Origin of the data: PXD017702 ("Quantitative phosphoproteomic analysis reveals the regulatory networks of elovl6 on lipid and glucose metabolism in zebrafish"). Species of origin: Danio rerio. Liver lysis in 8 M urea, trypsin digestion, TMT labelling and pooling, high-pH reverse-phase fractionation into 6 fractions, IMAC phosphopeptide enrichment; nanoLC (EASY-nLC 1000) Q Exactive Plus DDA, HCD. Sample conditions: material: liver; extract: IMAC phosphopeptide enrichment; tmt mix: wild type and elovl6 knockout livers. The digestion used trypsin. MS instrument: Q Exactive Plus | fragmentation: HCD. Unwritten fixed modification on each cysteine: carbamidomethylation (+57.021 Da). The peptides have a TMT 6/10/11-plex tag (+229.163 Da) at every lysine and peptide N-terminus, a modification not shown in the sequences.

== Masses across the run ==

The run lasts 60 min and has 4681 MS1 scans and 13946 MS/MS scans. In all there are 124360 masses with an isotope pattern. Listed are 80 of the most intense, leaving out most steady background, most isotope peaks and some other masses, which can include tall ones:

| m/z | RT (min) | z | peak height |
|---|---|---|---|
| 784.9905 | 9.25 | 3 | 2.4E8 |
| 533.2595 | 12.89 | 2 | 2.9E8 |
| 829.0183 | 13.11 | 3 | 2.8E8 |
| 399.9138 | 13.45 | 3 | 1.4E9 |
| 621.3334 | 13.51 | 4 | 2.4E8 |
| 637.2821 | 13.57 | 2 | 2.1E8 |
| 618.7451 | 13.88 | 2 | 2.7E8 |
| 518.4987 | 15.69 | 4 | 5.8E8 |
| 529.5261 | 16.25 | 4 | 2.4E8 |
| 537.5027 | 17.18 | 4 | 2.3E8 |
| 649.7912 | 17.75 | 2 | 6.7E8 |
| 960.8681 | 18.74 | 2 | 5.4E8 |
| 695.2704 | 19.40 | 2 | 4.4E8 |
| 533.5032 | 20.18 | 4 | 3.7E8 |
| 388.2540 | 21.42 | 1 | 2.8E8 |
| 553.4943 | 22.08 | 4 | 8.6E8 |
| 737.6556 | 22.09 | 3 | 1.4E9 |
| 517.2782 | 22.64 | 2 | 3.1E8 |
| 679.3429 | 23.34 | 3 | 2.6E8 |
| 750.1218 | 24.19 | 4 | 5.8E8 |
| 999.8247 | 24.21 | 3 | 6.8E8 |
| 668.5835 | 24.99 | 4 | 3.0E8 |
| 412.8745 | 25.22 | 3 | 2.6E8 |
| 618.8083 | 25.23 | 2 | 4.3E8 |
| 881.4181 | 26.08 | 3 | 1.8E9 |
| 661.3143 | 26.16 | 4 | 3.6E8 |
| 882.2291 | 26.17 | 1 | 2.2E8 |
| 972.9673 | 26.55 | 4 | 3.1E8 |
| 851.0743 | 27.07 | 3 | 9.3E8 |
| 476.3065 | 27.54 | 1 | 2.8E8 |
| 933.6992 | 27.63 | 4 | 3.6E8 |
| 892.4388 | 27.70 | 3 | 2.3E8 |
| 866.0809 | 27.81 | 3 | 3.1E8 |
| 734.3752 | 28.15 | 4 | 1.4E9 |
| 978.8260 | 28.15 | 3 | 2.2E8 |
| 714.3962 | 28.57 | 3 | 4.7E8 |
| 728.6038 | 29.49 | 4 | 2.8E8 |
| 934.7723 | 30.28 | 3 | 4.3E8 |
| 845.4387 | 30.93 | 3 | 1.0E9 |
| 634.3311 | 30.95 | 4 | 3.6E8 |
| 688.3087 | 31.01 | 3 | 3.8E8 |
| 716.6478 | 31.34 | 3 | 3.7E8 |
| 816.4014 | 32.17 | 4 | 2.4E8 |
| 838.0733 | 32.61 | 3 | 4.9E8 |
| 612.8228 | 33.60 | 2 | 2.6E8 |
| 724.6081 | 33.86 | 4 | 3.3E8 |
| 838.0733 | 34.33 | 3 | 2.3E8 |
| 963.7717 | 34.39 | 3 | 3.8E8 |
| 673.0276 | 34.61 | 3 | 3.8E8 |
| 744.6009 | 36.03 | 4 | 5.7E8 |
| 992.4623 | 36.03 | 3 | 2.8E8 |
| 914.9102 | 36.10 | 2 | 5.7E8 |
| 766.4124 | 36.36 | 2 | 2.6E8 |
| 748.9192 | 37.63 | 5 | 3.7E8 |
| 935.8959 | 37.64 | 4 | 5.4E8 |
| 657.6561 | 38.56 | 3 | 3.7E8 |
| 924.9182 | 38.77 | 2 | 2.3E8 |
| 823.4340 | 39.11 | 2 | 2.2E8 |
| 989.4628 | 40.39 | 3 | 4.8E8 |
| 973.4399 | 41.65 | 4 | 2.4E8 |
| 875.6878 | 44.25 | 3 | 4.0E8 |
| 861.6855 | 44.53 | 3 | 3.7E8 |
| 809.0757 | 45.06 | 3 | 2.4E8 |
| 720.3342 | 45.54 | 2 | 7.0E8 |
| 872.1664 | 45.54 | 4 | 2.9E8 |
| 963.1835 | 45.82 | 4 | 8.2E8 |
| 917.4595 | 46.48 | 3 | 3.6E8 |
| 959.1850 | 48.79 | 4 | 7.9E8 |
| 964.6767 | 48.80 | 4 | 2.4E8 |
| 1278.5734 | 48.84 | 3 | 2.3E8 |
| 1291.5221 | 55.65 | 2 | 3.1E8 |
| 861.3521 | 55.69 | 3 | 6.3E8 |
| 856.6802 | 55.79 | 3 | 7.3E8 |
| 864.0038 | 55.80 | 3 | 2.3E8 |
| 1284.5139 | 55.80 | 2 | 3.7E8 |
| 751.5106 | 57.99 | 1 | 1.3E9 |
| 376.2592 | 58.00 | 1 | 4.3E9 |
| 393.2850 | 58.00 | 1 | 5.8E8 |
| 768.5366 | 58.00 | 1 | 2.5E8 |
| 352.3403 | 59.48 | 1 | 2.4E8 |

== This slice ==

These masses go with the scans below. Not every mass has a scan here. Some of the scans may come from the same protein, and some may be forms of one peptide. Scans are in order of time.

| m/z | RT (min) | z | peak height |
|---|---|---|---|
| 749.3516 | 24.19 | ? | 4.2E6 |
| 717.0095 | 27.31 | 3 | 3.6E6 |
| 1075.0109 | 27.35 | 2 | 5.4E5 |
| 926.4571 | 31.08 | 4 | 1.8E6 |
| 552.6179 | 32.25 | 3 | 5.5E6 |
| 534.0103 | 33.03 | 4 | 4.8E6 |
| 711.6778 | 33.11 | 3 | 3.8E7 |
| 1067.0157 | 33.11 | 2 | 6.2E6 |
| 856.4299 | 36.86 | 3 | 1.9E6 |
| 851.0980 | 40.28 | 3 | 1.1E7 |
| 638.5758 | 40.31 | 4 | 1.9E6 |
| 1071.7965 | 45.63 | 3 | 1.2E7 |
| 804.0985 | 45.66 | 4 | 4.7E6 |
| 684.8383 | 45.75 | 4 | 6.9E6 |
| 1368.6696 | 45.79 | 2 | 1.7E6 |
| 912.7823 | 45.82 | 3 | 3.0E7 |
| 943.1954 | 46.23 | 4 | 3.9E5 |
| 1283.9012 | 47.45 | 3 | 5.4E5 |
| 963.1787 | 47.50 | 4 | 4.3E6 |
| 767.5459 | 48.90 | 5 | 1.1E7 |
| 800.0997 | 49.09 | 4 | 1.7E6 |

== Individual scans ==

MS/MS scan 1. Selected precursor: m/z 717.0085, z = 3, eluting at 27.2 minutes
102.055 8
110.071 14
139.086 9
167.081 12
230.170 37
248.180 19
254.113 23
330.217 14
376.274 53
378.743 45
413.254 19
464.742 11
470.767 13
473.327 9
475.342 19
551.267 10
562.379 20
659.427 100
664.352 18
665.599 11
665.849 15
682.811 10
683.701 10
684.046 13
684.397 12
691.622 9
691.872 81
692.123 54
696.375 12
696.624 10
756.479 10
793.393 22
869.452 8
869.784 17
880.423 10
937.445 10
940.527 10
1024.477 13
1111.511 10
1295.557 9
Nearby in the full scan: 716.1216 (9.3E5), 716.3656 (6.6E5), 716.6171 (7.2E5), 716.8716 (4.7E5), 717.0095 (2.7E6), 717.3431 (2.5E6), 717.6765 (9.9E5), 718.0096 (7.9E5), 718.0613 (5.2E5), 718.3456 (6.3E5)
Fragment annotation: imm E at 102.055 | tag ion at 230.170 | y4++ at 330.217 | y1+ at 376.274 | y5++ at 378.743 | y6-H3PO4++ at 413.254 | y7-H3PO4++ at 470.767 | y2+ at 475.342 | b3+ at 551.267 | y3+ at 562.379 | y4+ at 659.427 | b4+ at 664.352 | y5+ at 756.479 | b5+ at 793.393 | b6+ at 880.423 | b7+ at 937.445 | y7-H3PO4+ at 940.527 | b8+ at 1024.477 | b9+ at 1111.511 | b11-H3PO4+ at 1295.557
Assignment: SM[Oxidation]SIESGSSDS[Phospho]PPSVK
P(correct): 99%
Other possibilities: nothing close
Protein: Intersectin-1 (itsn1, A0A8M2BIP7)

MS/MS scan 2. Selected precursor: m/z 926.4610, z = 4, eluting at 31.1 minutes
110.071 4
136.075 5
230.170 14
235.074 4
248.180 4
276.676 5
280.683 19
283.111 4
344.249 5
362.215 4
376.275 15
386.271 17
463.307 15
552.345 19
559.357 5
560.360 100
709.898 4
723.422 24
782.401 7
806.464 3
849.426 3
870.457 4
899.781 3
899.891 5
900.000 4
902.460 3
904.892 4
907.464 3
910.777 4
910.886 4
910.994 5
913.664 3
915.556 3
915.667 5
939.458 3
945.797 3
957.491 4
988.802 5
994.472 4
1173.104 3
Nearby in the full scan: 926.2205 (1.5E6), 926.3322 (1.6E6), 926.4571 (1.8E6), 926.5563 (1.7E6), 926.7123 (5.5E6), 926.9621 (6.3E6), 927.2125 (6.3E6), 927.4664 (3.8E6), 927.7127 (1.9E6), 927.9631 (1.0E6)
Fragment annotation: imm Y at 136.075 | tag ion at 230.170 | int. SM[Oxidation] at 235.074 | b3-H3PO4++ at 276.676 | y3++ at 280.683 | y4++ at 362.215 | y1+ at 376.275 | b1+ at 386.271 | y2+ at 463.307 | b3-H3PO4+ at 552.345 | y3+ at 560.360 | b8++ at 709.898 | y4+ at 723.422 | y5-CH4SO+ at 806.464 | y5+ at 870.457 | y6+ at 957.491
Assignment: RPS[Phospho]PSLNKPTELGEGQNSNSNSM[Oxidation]YPSK
P(correct): 90%
Other possibilities: nothing close
Protein: Intersectin-1 (itsn1, A0A8M2BIP7)

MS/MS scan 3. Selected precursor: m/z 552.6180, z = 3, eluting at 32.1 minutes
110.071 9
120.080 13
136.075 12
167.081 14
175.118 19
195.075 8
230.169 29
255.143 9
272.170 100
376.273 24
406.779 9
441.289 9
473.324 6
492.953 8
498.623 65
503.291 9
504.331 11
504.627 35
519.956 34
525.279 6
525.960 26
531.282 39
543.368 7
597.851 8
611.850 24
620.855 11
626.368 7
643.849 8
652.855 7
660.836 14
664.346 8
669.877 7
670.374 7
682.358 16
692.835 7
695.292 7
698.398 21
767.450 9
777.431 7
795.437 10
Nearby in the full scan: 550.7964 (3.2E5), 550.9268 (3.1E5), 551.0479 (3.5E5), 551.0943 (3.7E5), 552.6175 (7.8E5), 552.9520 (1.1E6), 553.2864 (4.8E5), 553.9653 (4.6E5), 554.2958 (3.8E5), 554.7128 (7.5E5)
Fragment annotation: y1+ at 175.118 | tag ion at 230.169 | y2-NH3+ at 255.143 | y2+ at 272.170 | b5++ at 406.779 | b6-H3PO4++ at 441.289 | precursor-H3PO4+++ at 519.956 | precursor-CH4SO+++ at 531.282 | b3+ at 543.368 | b9-H3PO4++ at 643.849 | b9++ at 692.835
Assignment: LLSLRS[Phospho]M[Oxidation]EEPR
P(correct): 98%
Other possibilities: nothing close
Protein: Zinc finger ZZ-type and EF-hand domain-containing protein 1 isoform X1 (zzef1, A0A8M9P8V5)

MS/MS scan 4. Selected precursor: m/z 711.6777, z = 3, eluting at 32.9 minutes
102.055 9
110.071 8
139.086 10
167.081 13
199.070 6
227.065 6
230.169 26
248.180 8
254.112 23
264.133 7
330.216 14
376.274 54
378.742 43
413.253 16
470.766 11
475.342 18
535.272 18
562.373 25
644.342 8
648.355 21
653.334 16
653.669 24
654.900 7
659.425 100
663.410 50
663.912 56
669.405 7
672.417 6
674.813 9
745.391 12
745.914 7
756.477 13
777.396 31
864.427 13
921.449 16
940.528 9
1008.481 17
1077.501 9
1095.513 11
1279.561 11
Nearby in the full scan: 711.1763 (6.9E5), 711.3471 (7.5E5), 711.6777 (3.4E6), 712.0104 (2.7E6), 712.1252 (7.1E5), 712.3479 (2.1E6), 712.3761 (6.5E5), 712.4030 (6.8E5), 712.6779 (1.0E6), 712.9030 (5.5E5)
Relative to scan 1, the neutral mass is about 15.99 Da lighter. The peaks in common include that scan's y1+, y2+, y3+, y4+, y4++, y5+ and y5++. Shifted by that mass: scan 1's b3+ to 535.272, b4+ to 648.355, b5+ to 777.396, b6+ to 864.427, b7+ to 921.449.
Fragment annotation: imm E at 102.055 | tag ion at 230.169 | y4++ at 330.216 | y1+ at 376.274 | y5++ at 378.742 | y6-H3PO4++ at 413.253 | y7-H3PO4++ at 470.766 | y2+ at 475.342 | b3+ at 535.272 | y3+ at 562.373 | b4+ at 648.355 | y4+ at 659.425 | y5+ at 756.477 | b5+ at 777.396 | b6+ at 864.427 | b7+ at 921.449 | y7-H3PO4+ at 940.528 | b8+ at 1008.481 | b9-H2O+ at 1077.501 | b9+ at 1095.513 | b11-H3PO4+ at 1279.561
Assignment: SMSIESGSSDS[Phospho]PPSVK
P(correct): 99%
Other possibilities: nothing close
Protein: Intersectin-1 (itsn1, A0A8M2BIP7)

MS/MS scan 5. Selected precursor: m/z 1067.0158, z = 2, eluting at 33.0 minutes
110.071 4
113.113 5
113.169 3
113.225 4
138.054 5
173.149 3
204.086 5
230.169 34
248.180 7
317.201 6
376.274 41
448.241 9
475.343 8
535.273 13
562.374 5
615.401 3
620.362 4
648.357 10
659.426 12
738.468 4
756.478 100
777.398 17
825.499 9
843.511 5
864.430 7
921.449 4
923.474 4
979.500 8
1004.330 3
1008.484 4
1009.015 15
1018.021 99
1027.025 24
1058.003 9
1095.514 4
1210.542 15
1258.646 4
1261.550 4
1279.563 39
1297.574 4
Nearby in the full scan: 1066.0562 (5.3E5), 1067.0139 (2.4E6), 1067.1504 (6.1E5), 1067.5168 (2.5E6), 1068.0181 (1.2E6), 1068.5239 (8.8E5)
Same neutral mass as scan 4, at another charge and at about the same time. Recurring here: that scan's b7+, b8+, b9+, y1+, y2+, y3+, y4+ and y5+.
Fragment annotation: tag ion at 230.169 | b1+ at 317.201 | y1+ at 376.274 | b2+ at 448.241 | y2+ at 475.343 | b3+ at 535.273 | y3+ at 562.374 | a4+ at 620.362 | b4+ at 648.357 | y4+ at 659.426 | y5-H2O+ at 738.468 | y5+ at 756.478 | b5+ at 777.398 | y6-H3PO4+ at 825.499 | b6+ at 864.430 | b7+ at 921.449 | y6+ at 923.474 | b8+ at 1008.484 | precursor-H3PO4++ at 1018.021 | precursor-H2O++ at 1058.003 | b9+ at 1095.514 | b10+ at 1210.542 | y11-H3PO4+ at 1258.646 | b11-H3PO4+ at 1279.563
Assignment: SMSIESGSSDS[Phospho]PPSVK
P(correct): 99%
Other possibilities: nothing close
Protein: Intersectin-1 (itsn1, A0A8M2BIP7)

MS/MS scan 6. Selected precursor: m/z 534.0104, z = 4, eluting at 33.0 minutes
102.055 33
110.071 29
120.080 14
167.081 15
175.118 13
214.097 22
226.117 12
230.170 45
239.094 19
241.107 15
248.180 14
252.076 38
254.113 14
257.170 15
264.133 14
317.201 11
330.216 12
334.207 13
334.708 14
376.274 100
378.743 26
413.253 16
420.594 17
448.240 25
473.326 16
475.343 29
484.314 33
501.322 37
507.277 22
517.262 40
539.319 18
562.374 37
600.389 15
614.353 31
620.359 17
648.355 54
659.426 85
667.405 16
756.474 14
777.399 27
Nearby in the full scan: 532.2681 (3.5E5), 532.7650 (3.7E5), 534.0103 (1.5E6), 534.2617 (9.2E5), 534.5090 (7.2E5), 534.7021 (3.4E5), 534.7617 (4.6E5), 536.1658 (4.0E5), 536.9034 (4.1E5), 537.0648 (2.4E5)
Same neutral mass as scan 4, in a different charge state and at about the same time. Recurring here: scan 4's b5+, y1+, y2+, y3+, y4+, y4++, y5+ and y5++.
Fragment annotation: imm E at 102.055 | tag ion at 230.170 | b1+ at 317.201 | y4++ at 330.216 | y1+ at 376.274 | y5++ at 378.743 | y6-H3PO4++ at 413.253 | b2+ at 448.240 | y2+ at 475.343 | a3+ at 507.277 | b3-H2O+ at 517.262 | y3+ at 562.374 | a4+ at 620.359 | b4+ at 648.355 | y4+ at 659.426 | y5+ at 756.474 | b5+ at 777.399
Assignment: SMSIESGSSDS[Phospho]PPSVK
P(correct): 75%
Other possibilities: SMSIESGS[Phospho]SDSPPSVK 10%; SMSIESGSS[Phospho]DSPPSVK 5%; SMSIES[Phospho]GSSDSPPSVK 5%
These differ only in where the modification sits.
Protein: Intersectin-1 (itsn1, A0A8M2BIP7)

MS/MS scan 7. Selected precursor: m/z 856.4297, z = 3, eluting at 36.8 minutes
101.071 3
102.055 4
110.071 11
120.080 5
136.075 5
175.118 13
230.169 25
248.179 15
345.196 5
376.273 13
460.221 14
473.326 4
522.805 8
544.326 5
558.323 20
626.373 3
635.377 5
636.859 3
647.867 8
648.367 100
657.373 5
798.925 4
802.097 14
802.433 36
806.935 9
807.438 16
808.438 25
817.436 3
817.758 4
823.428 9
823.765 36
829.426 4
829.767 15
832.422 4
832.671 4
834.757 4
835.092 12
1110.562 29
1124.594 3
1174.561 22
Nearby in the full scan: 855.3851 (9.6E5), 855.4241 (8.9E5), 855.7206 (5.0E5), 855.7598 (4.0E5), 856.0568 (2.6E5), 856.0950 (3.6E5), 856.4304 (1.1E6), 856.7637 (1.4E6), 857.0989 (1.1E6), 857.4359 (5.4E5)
Fragment annotation: imm Q at 101.071 | y1+ at 175.118 | tag ion at 230.169 | b1+ at 345.196 | b2+ at 460.221 | b6++ at 522.805 | b7++ at 558.323 | b9-H3PO4++ at 648.367 | precursor-H3PO4+++ at 823.765 | precursor-CH4SO+++ at 835.092 | y10-CH4SO+ at 1110.562 | y10+ at 1174.561
Assignment: DDGLGKAPT[Phospho]PPVSQAWM[Oxidation]SR
P(correct): 85%
Other possibilities: nothing close
Protein: Intersectin-1 (itsn1, A0A8M2BIP7)

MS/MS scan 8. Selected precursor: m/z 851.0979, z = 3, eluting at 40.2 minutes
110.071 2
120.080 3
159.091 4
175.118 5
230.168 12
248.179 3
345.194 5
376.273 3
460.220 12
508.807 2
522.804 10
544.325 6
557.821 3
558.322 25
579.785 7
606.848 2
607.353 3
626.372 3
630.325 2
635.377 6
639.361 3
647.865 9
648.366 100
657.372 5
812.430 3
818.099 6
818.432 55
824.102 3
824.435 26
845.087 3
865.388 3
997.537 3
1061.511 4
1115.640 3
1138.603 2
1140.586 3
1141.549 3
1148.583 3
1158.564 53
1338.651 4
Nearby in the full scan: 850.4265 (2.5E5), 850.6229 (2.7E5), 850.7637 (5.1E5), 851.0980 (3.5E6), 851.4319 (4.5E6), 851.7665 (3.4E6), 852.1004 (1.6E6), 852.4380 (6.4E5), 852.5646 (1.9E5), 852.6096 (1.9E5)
Relative to scan 7, the neutral mass is about 16.00 Da lighter. The peaks in common include scan 7's b1+, b2+, b6++, b7++ and y1+. Moved by the same mass: scan 7's y10+ to 1158.564.
Fragment annotation: imm W at 159.091 | y1+ at 175.118 | tag ion at 230.168 | b1+ at 345.194 | b2+ at 460.220 | b6++ at 522.804 | b7++ at 558.322 | y10++ at 579.785 | b8++ at 606.848 | b8++ isotope at 607.353 | b4+ at 630.325 | b9-H3PO4++ at 648.366 | precursor-H3PO4+++ at 818.432 | precursor-H2O+++ at 845.087 | y7+ at 865.388 | y17-H3PO4++ at 997.537 | y9+ at 1061.511 | b7+ at 1115.640 | y10+ at 1158.564 | y12-H3PO4+ at 1338.651
Assignment: DDGLGKAPT[Phospho]PPVSQAWMSR
P(correct): 99%
Other possibilities: nothing close
Protein: Intersectin-1 (itsn1, A0A8M2BIP7)

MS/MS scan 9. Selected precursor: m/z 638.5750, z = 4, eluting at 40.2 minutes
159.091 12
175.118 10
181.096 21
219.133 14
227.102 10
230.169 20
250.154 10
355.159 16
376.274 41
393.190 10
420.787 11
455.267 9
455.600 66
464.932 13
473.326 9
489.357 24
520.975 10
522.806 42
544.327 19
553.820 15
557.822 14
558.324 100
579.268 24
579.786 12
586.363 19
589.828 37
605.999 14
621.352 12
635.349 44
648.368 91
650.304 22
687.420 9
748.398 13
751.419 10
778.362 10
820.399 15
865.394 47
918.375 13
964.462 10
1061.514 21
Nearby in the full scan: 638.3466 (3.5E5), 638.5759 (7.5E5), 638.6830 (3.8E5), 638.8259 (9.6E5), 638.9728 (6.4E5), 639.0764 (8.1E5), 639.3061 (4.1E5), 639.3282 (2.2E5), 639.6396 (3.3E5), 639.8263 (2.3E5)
The same neutral mass as scan 8, at another charge and at about the same time. Shared peaks include scan 8's b6++, b7++, y1+, y7+, y9+ and y10++.
Fragment annotation: imm W at 159.091 | y1+ at 175.118 | tag ion at 230.169 | y3+ at 393.190 | b6++ at 522.806 | b7++ at 558.324 | y4+ at 579.268 | y10++ at 579.786 | b9-H3PO4++ at 648.368 | y5+ at 650.304 | y6+ at 778.362 | y7+ at 865.394 | y8+ at 964.462 | y9+ at 1061.514
Assignment: DDGLGKAPT[Phospho]PPVSQAWMSR
P(correct): 99%
Other possibilities: nothing close
Protein: Intersectin-1 (itsn1, A0A8M2BIP7)

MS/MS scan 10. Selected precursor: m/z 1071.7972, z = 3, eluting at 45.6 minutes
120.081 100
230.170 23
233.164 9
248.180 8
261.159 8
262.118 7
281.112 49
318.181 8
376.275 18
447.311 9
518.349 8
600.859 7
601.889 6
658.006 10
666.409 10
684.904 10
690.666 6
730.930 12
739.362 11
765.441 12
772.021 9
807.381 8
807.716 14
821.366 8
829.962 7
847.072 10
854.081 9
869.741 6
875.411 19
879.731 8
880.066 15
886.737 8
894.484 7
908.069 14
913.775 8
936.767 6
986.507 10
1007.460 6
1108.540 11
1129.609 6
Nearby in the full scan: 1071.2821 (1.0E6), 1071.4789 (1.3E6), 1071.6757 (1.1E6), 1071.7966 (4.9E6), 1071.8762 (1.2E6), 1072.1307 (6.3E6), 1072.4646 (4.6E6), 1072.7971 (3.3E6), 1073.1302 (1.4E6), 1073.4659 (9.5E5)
Fragment annotation: imm F at 120.081 | tag ion at 230.170 | int. GFG at 262.118 | y2+ at 281.112 | int. FGL at 318.181 | b4++ at 601.889 | b5++ at 666.409 | b6++ at 730.930 | b7-H3PO4++ at 765.441 | b8-H3PO4++ at 829.962 | b9-H3PO4++ at 894.484
Assignment: EEKKEES[Phospho]EES[Phospho]DEDM[Oxidation]GFGLFD
P(correct): 90%
Other possibilities: nothing close
Protein: a variant or close relative of 60S acidic ribosomal protein P0 (rplp0, Q6P5K3)

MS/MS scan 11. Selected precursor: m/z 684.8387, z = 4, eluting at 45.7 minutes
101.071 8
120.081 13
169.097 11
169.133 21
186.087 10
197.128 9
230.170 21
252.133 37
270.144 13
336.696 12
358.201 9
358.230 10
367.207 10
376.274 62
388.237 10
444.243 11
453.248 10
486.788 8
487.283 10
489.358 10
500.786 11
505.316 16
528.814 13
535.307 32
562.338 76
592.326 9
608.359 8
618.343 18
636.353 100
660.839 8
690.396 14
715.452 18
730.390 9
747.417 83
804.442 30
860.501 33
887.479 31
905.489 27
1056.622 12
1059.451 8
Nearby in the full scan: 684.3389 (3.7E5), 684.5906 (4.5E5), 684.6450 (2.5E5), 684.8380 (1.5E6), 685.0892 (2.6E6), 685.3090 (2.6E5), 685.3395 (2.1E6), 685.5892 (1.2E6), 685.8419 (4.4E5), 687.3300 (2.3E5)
Fragment annotation: imm Q at 101.071 | imm F at 120.081 | int. PA at 169.097 | int. PV-CO at 169.133 | int. GQ at 186.087 | int. PV at 197.128 | tag ion at 230.170 | int. TPA-H2O at 252.133 | int. TPA at 270.144 | y4-H2O++ at 336.696 | y1+ at 376.274 | b2+ at 388.237 | y2+ at 505.316 | y8++ at 528.814 | b3+ at 535.307 | y3+ at 562.338 | a4+ at 608.359 | b4-H2O+ at 618.343 | b4+ at 636.353 | y10++ at 660.839 | y4+ at 690.396 | y5-NH3+ at 730.390 | y5+ at 747.417 | b6+ at 804.442 | y6+ at 860.501 | b7-H2O+ at 887.479 | b7+ at 905.489 | y8+ at 1056.622
Assignment: SAFTPATLSGSS[Phospho]PS[Phospho]PVLGQGEK
P(correct): 50%
Other possibilities: SAFTPATLS[Phospho]GSSPS[Phospho]PVLGQGEK 20%; SAFTPATLSGS[Phospho]SPS[Phospho]PVLGQGEK 10%; SAFTPATLS[Phospho]GSS[Phospho]PSPVLGQGEK 5%
These differ only in where the modification sits.
Protein: Intersectin-1 (itsn1, A0A8M2BIP7)

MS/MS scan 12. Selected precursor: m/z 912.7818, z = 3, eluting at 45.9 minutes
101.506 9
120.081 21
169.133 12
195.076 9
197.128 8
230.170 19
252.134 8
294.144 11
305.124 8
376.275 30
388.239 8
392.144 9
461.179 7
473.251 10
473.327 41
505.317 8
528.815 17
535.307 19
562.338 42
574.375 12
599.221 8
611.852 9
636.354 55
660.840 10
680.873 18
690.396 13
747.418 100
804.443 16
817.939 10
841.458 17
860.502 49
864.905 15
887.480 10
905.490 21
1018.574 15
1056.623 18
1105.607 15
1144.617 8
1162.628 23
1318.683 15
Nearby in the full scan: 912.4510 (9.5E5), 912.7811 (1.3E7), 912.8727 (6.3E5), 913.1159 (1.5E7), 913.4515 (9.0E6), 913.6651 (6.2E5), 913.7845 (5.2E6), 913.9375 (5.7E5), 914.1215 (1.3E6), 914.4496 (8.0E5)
Fragment annotation: imm F at 120.081 | int. PV-CO at 169.133 | int. PV at 197.128 | tag ion at 230.170 | y1+ at 376.275 | b2+ at 388.239 | int. PS[Phospho]PV at 461.179 | y2+ at 505.317 | y8++ at 528.815 | b3+ at 535.307 | y3+ at 562.338 | y10-H3PO4++ at 611.852 | b4+ at 636.354 | y10++ at 660.840 | y4+ at 690.396 | y5+ at 747.418 | b6+ at 804.443 | y6+ at 860.502 | b7-H2O+ at 887.480 | b7+ at 905.490 | b8+ at 1018.574 | y8+ at 1056.623 | b9+ at 1105.607 | b10-H2O+ at 1144.617 | b10+ at 1162.628 | b12-H3PO4+ at 1318.683
Assignment: SAFTPATLSGSS[Phospho]PS[Phospho]PVLGQGEK
P(correct): 90%
Other possibilities: SAFTPATLSGS[Phospho]SPS[Phospho]PVLGQGEK 5%
These differ only in where the modification sits.
Protein: Intersectin-1 (itsn1, A0A8M2BIP7)

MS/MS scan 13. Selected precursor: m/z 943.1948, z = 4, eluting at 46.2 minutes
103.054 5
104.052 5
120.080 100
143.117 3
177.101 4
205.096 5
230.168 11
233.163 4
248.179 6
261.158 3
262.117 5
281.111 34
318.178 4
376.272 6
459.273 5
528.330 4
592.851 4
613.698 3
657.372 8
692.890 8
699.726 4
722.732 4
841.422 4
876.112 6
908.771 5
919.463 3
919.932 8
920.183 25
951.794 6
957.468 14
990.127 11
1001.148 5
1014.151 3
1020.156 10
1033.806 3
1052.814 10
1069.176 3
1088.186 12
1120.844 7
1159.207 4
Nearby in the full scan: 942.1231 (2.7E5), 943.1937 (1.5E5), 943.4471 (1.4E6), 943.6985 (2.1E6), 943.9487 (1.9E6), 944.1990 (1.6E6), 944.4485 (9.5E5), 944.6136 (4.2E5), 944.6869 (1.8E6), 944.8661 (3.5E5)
Fragment annotation: imm M at 104.052 | imm F at 120.080 | int. GF-CO at 177.101 | int. GF at 205.096 | tag ion at 230.168 | int. LF-CO at 233.163 | int. LF at 261.158 | int. GFG at 262.117 | y2+ at 281.111 | int. FGL at 318.178 | b3+ at 459.273 | b7++ at 528.330 | b8++ at 592.851 | b12+++ at 613.698 | b9++ at 657.372 | b10++ at 692.890 | b14+++ at 699.726 | b19+++ at 908.771 | b20+++ at 951.794 | b21+++ at 990.127
Assignment: SAAPAAKEEAPKEESEES[Phospho]DEDM[Oxidation]GFGLFD
P(correct): 45%
Other possibilities: SAAPAAKEEAPKEES[Phospho]EESDEDM[Oxidation]GFGLFD 40%
These differ only in where the modification sits.
Protein: 60S acidic ribosomal protein P0 (rplp0, Q6P5K3)

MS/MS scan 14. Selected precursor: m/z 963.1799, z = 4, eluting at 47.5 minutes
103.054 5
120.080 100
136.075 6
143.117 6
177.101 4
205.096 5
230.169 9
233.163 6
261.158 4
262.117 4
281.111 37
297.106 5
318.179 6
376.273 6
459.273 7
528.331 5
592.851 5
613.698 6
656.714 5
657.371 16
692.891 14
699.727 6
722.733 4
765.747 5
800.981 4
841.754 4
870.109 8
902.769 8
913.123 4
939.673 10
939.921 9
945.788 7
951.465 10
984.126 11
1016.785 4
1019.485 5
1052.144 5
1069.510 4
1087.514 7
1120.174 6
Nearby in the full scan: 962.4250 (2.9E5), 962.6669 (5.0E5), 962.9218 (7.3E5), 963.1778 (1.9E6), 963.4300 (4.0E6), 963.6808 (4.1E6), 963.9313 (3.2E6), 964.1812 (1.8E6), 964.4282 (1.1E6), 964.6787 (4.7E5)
Fragment annotation: imm F at 120.080 | int. GF-CO at 177.101 | int. GF at 205.096 | tag ion at 230.169 | int. LF-CO at 233.163 | int. LF at 261.158 | int. GFG at 262.117 | y2+ at 281.111 | int. FGL at 318.179 | b3+ at 459.273 | b7++ at 528.331 | b8++ at 592.851 | b12+++ at 613.698 | b13+++ at 656.714 | b9++ at 657.371 | b10++ at 692.891 | b14+++ at 699.727 | b21+++ at 1016.785
Assignment: SAAPAAKEEAPKEES[Phospho]EES[Phospho]DEDM[Oxidation]GFGLFD
P(correct): 90%
Other possibilities: nothing close
Protein: 60S acidic ribosomal protein P0 (rplp0, Q6P5K3)

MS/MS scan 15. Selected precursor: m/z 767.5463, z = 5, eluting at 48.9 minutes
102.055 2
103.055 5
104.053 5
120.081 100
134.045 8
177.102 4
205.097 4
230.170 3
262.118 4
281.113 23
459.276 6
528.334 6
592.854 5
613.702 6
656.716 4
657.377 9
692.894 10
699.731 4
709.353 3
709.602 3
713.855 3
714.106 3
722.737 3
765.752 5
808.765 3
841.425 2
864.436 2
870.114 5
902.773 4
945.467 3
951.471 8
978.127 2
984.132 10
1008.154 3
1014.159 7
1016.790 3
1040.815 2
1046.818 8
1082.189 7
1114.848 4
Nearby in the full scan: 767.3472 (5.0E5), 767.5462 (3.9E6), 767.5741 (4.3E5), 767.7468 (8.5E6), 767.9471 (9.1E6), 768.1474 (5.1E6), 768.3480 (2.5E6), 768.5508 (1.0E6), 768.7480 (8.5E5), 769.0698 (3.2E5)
Relative to scan 14, this peptide measures about 16.00 Da lighter. Shared peaks include that scan's b8++, b9++, b10++, b12+++, b13+++, b14+++, b21+++ and y2+.
Fragment annotation: imm E at 102.055 | imm M at 104.053 | imm F at 120.081 | y1+ at 134.045 | int. GF-CO at 177.102 | int. GF at 205.097 | tag ion at 230.170 | int. GFG at 262.118 | y2+ at 281.113 | b3+ at 459.276 | b7++ at 528.334 | b8++ at 592.854 | b12+++ at 613.702 | b13+++ at 656.716 | b9++ at 657.377 | b10++ at 692.894 | b14+++ at 699.731 | b17+++ at 841.425 | b21+++ at 1016.790
Assignment: SAAPAAKEEAPKEES[Phospho]EES[Phospho]DEDMGFGLFD
P(correct): 90%
Other possibilities: nothing close
Protein: 60S acidic ribosomal protein P0 (rplp0, Q6P5K3)

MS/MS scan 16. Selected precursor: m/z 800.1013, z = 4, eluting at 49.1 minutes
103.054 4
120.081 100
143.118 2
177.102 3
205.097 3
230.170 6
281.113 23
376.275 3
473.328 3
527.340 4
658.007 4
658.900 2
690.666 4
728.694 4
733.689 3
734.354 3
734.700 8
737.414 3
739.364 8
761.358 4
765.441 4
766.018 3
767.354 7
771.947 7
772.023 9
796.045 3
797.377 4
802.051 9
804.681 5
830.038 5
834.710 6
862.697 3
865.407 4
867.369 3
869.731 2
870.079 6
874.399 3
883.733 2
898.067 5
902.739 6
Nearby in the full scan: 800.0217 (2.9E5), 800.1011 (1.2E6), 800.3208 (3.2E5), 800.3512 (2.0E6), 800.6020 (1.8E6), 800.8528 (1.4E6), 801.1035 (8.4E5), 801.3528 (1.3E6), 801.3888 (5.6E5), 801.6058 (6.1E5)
Fragment annotation: imm F at 120.081 | int. GF-CO at 177.102 | int. GF at 205.097 | tag ion at 230.170 | y2+ at 281.113 | b7-H3PO4++ at 765.441 | b13+++ at 804.681 | b15+++ at 867.369
Assignment: EEKKEES[Phospho]EES[Phospho]DEDMGFGLFD
P(correct): 60%
Other possibilities: nothing close
Protein: a variant or close relative of 60S acidic ribosomal protein P0 (rplp0, Q6P5K3), if the peptide is right

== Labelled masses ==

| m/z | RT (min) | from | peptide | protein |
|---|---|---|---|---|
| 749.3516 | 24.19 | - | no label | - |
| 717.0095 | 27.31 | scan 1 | SM[Oxidation]SIESGSSDS[Phospho]PPSVK | itsn1 |
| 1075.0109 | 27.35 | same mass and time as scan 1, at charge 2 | SM[Oxidation]SIESGSSDS[Phospho]PPSVK | itsn1 |
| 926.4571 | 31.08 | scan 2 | RPS[Phospho]PSLNKPTELGEGQNSNSNSM[Oxidation]YPSK | itsn1 |
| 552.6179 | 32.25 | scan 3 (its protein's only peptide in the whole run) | LLSLRS[Phospho]M[Oxidation]EEPR | zzef1 (rests on one peptide) |
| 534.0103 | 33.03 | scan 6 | SMSIESGSSDS[Phospho]PPSVK (site uncertain) | itsn1 |
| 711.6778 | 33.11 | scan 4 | SMSIESGSSDS[Phospho]PPSVK | itsn1 |
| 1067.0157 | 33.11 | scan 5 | SMSIESGSSDS[Phospho]PPSVK | itsn1 |
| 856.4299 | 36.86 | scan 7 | DDGLGKAPT[Phospho]PPVSQAWM[Oxidation]SR | itsn1 |
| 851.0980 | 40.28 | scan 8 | DDGLGKAPT[Phospho]PPVSQAWMSR | itsn1 |
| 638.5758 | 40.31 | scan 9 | DDGLGKAPT[Phospho]PPVSQAWMSR | itsn1 |
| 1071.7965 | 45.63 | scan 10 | EEKKEES[Phospho]EES[Phospho]DEDM[Oxidation]GFGLFD | a variant or close relative of rplp0 |
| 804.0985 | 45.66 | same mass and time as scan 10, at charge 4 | EEKKEES[Phospho]EES[Phospho]DEDM[Oxidation]GFGLFD | a variant or close relative of rplp0 |
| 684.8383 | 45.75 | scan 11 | SAFTPATLSGSS[Phospho]PS[Phospho]PVLGQGEK (site uncertain) | itsn1 |
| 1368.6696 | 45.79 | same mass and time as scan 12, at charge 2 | SAFTPATLSGSS[Phospho]PS[Phospho]PVLGQGEK (site uncertain) | itsn1 |
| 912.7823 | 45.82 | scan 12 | SAFTPATLSGSS[Phospho]PS[Phospho]PVLGQGEK (site uncertain) | itsn1 |
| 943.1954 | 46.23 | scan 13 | SAAPAAKEEAPKEESEES[Phospho]DEDM[Oxidation]GFGLFD (site uncertain) | rplp0 |
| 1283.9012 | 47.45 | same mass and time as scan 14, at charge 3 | SAAPAAKEEAPKEES[Phospho]EES[Phospho]DEDM[Oxidation]GFGLFD | rplp0 |
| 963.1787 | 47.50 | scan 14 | SAAPAAKEEAPKEES[Phospho]EES[Phospho]DEDM[Oxidation]GFGLFD | rplp0 |
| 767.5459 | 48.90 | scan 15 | SAAPAAKEEAPKEES[Phospho]EES[Phospho]DEDMGFGLFD | rplp0 |
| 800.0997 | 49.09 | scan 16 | EEKKEES[Phospho]EES[Phospho]DEDMGFGLFD (uncertain) | a variant or close relative of rplp0, if the peptide is right |

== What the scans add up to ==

- Scans 1, 2, 4, 5, 6, 7, 8, 9, 11 and 12: 4 peptides of Intersectin-1 (itsn1, A0A8M2BIP7). These scans cover residues 658-676, 906-927 and 991-1033 of its 1751 residues.
- Scans 10, 13, 14 and 15: 2 peptides of 60S acidic ribosomal protein P0 (rplp0, Q6P5K3) or of its close relatives. Scan 16 may belong here too.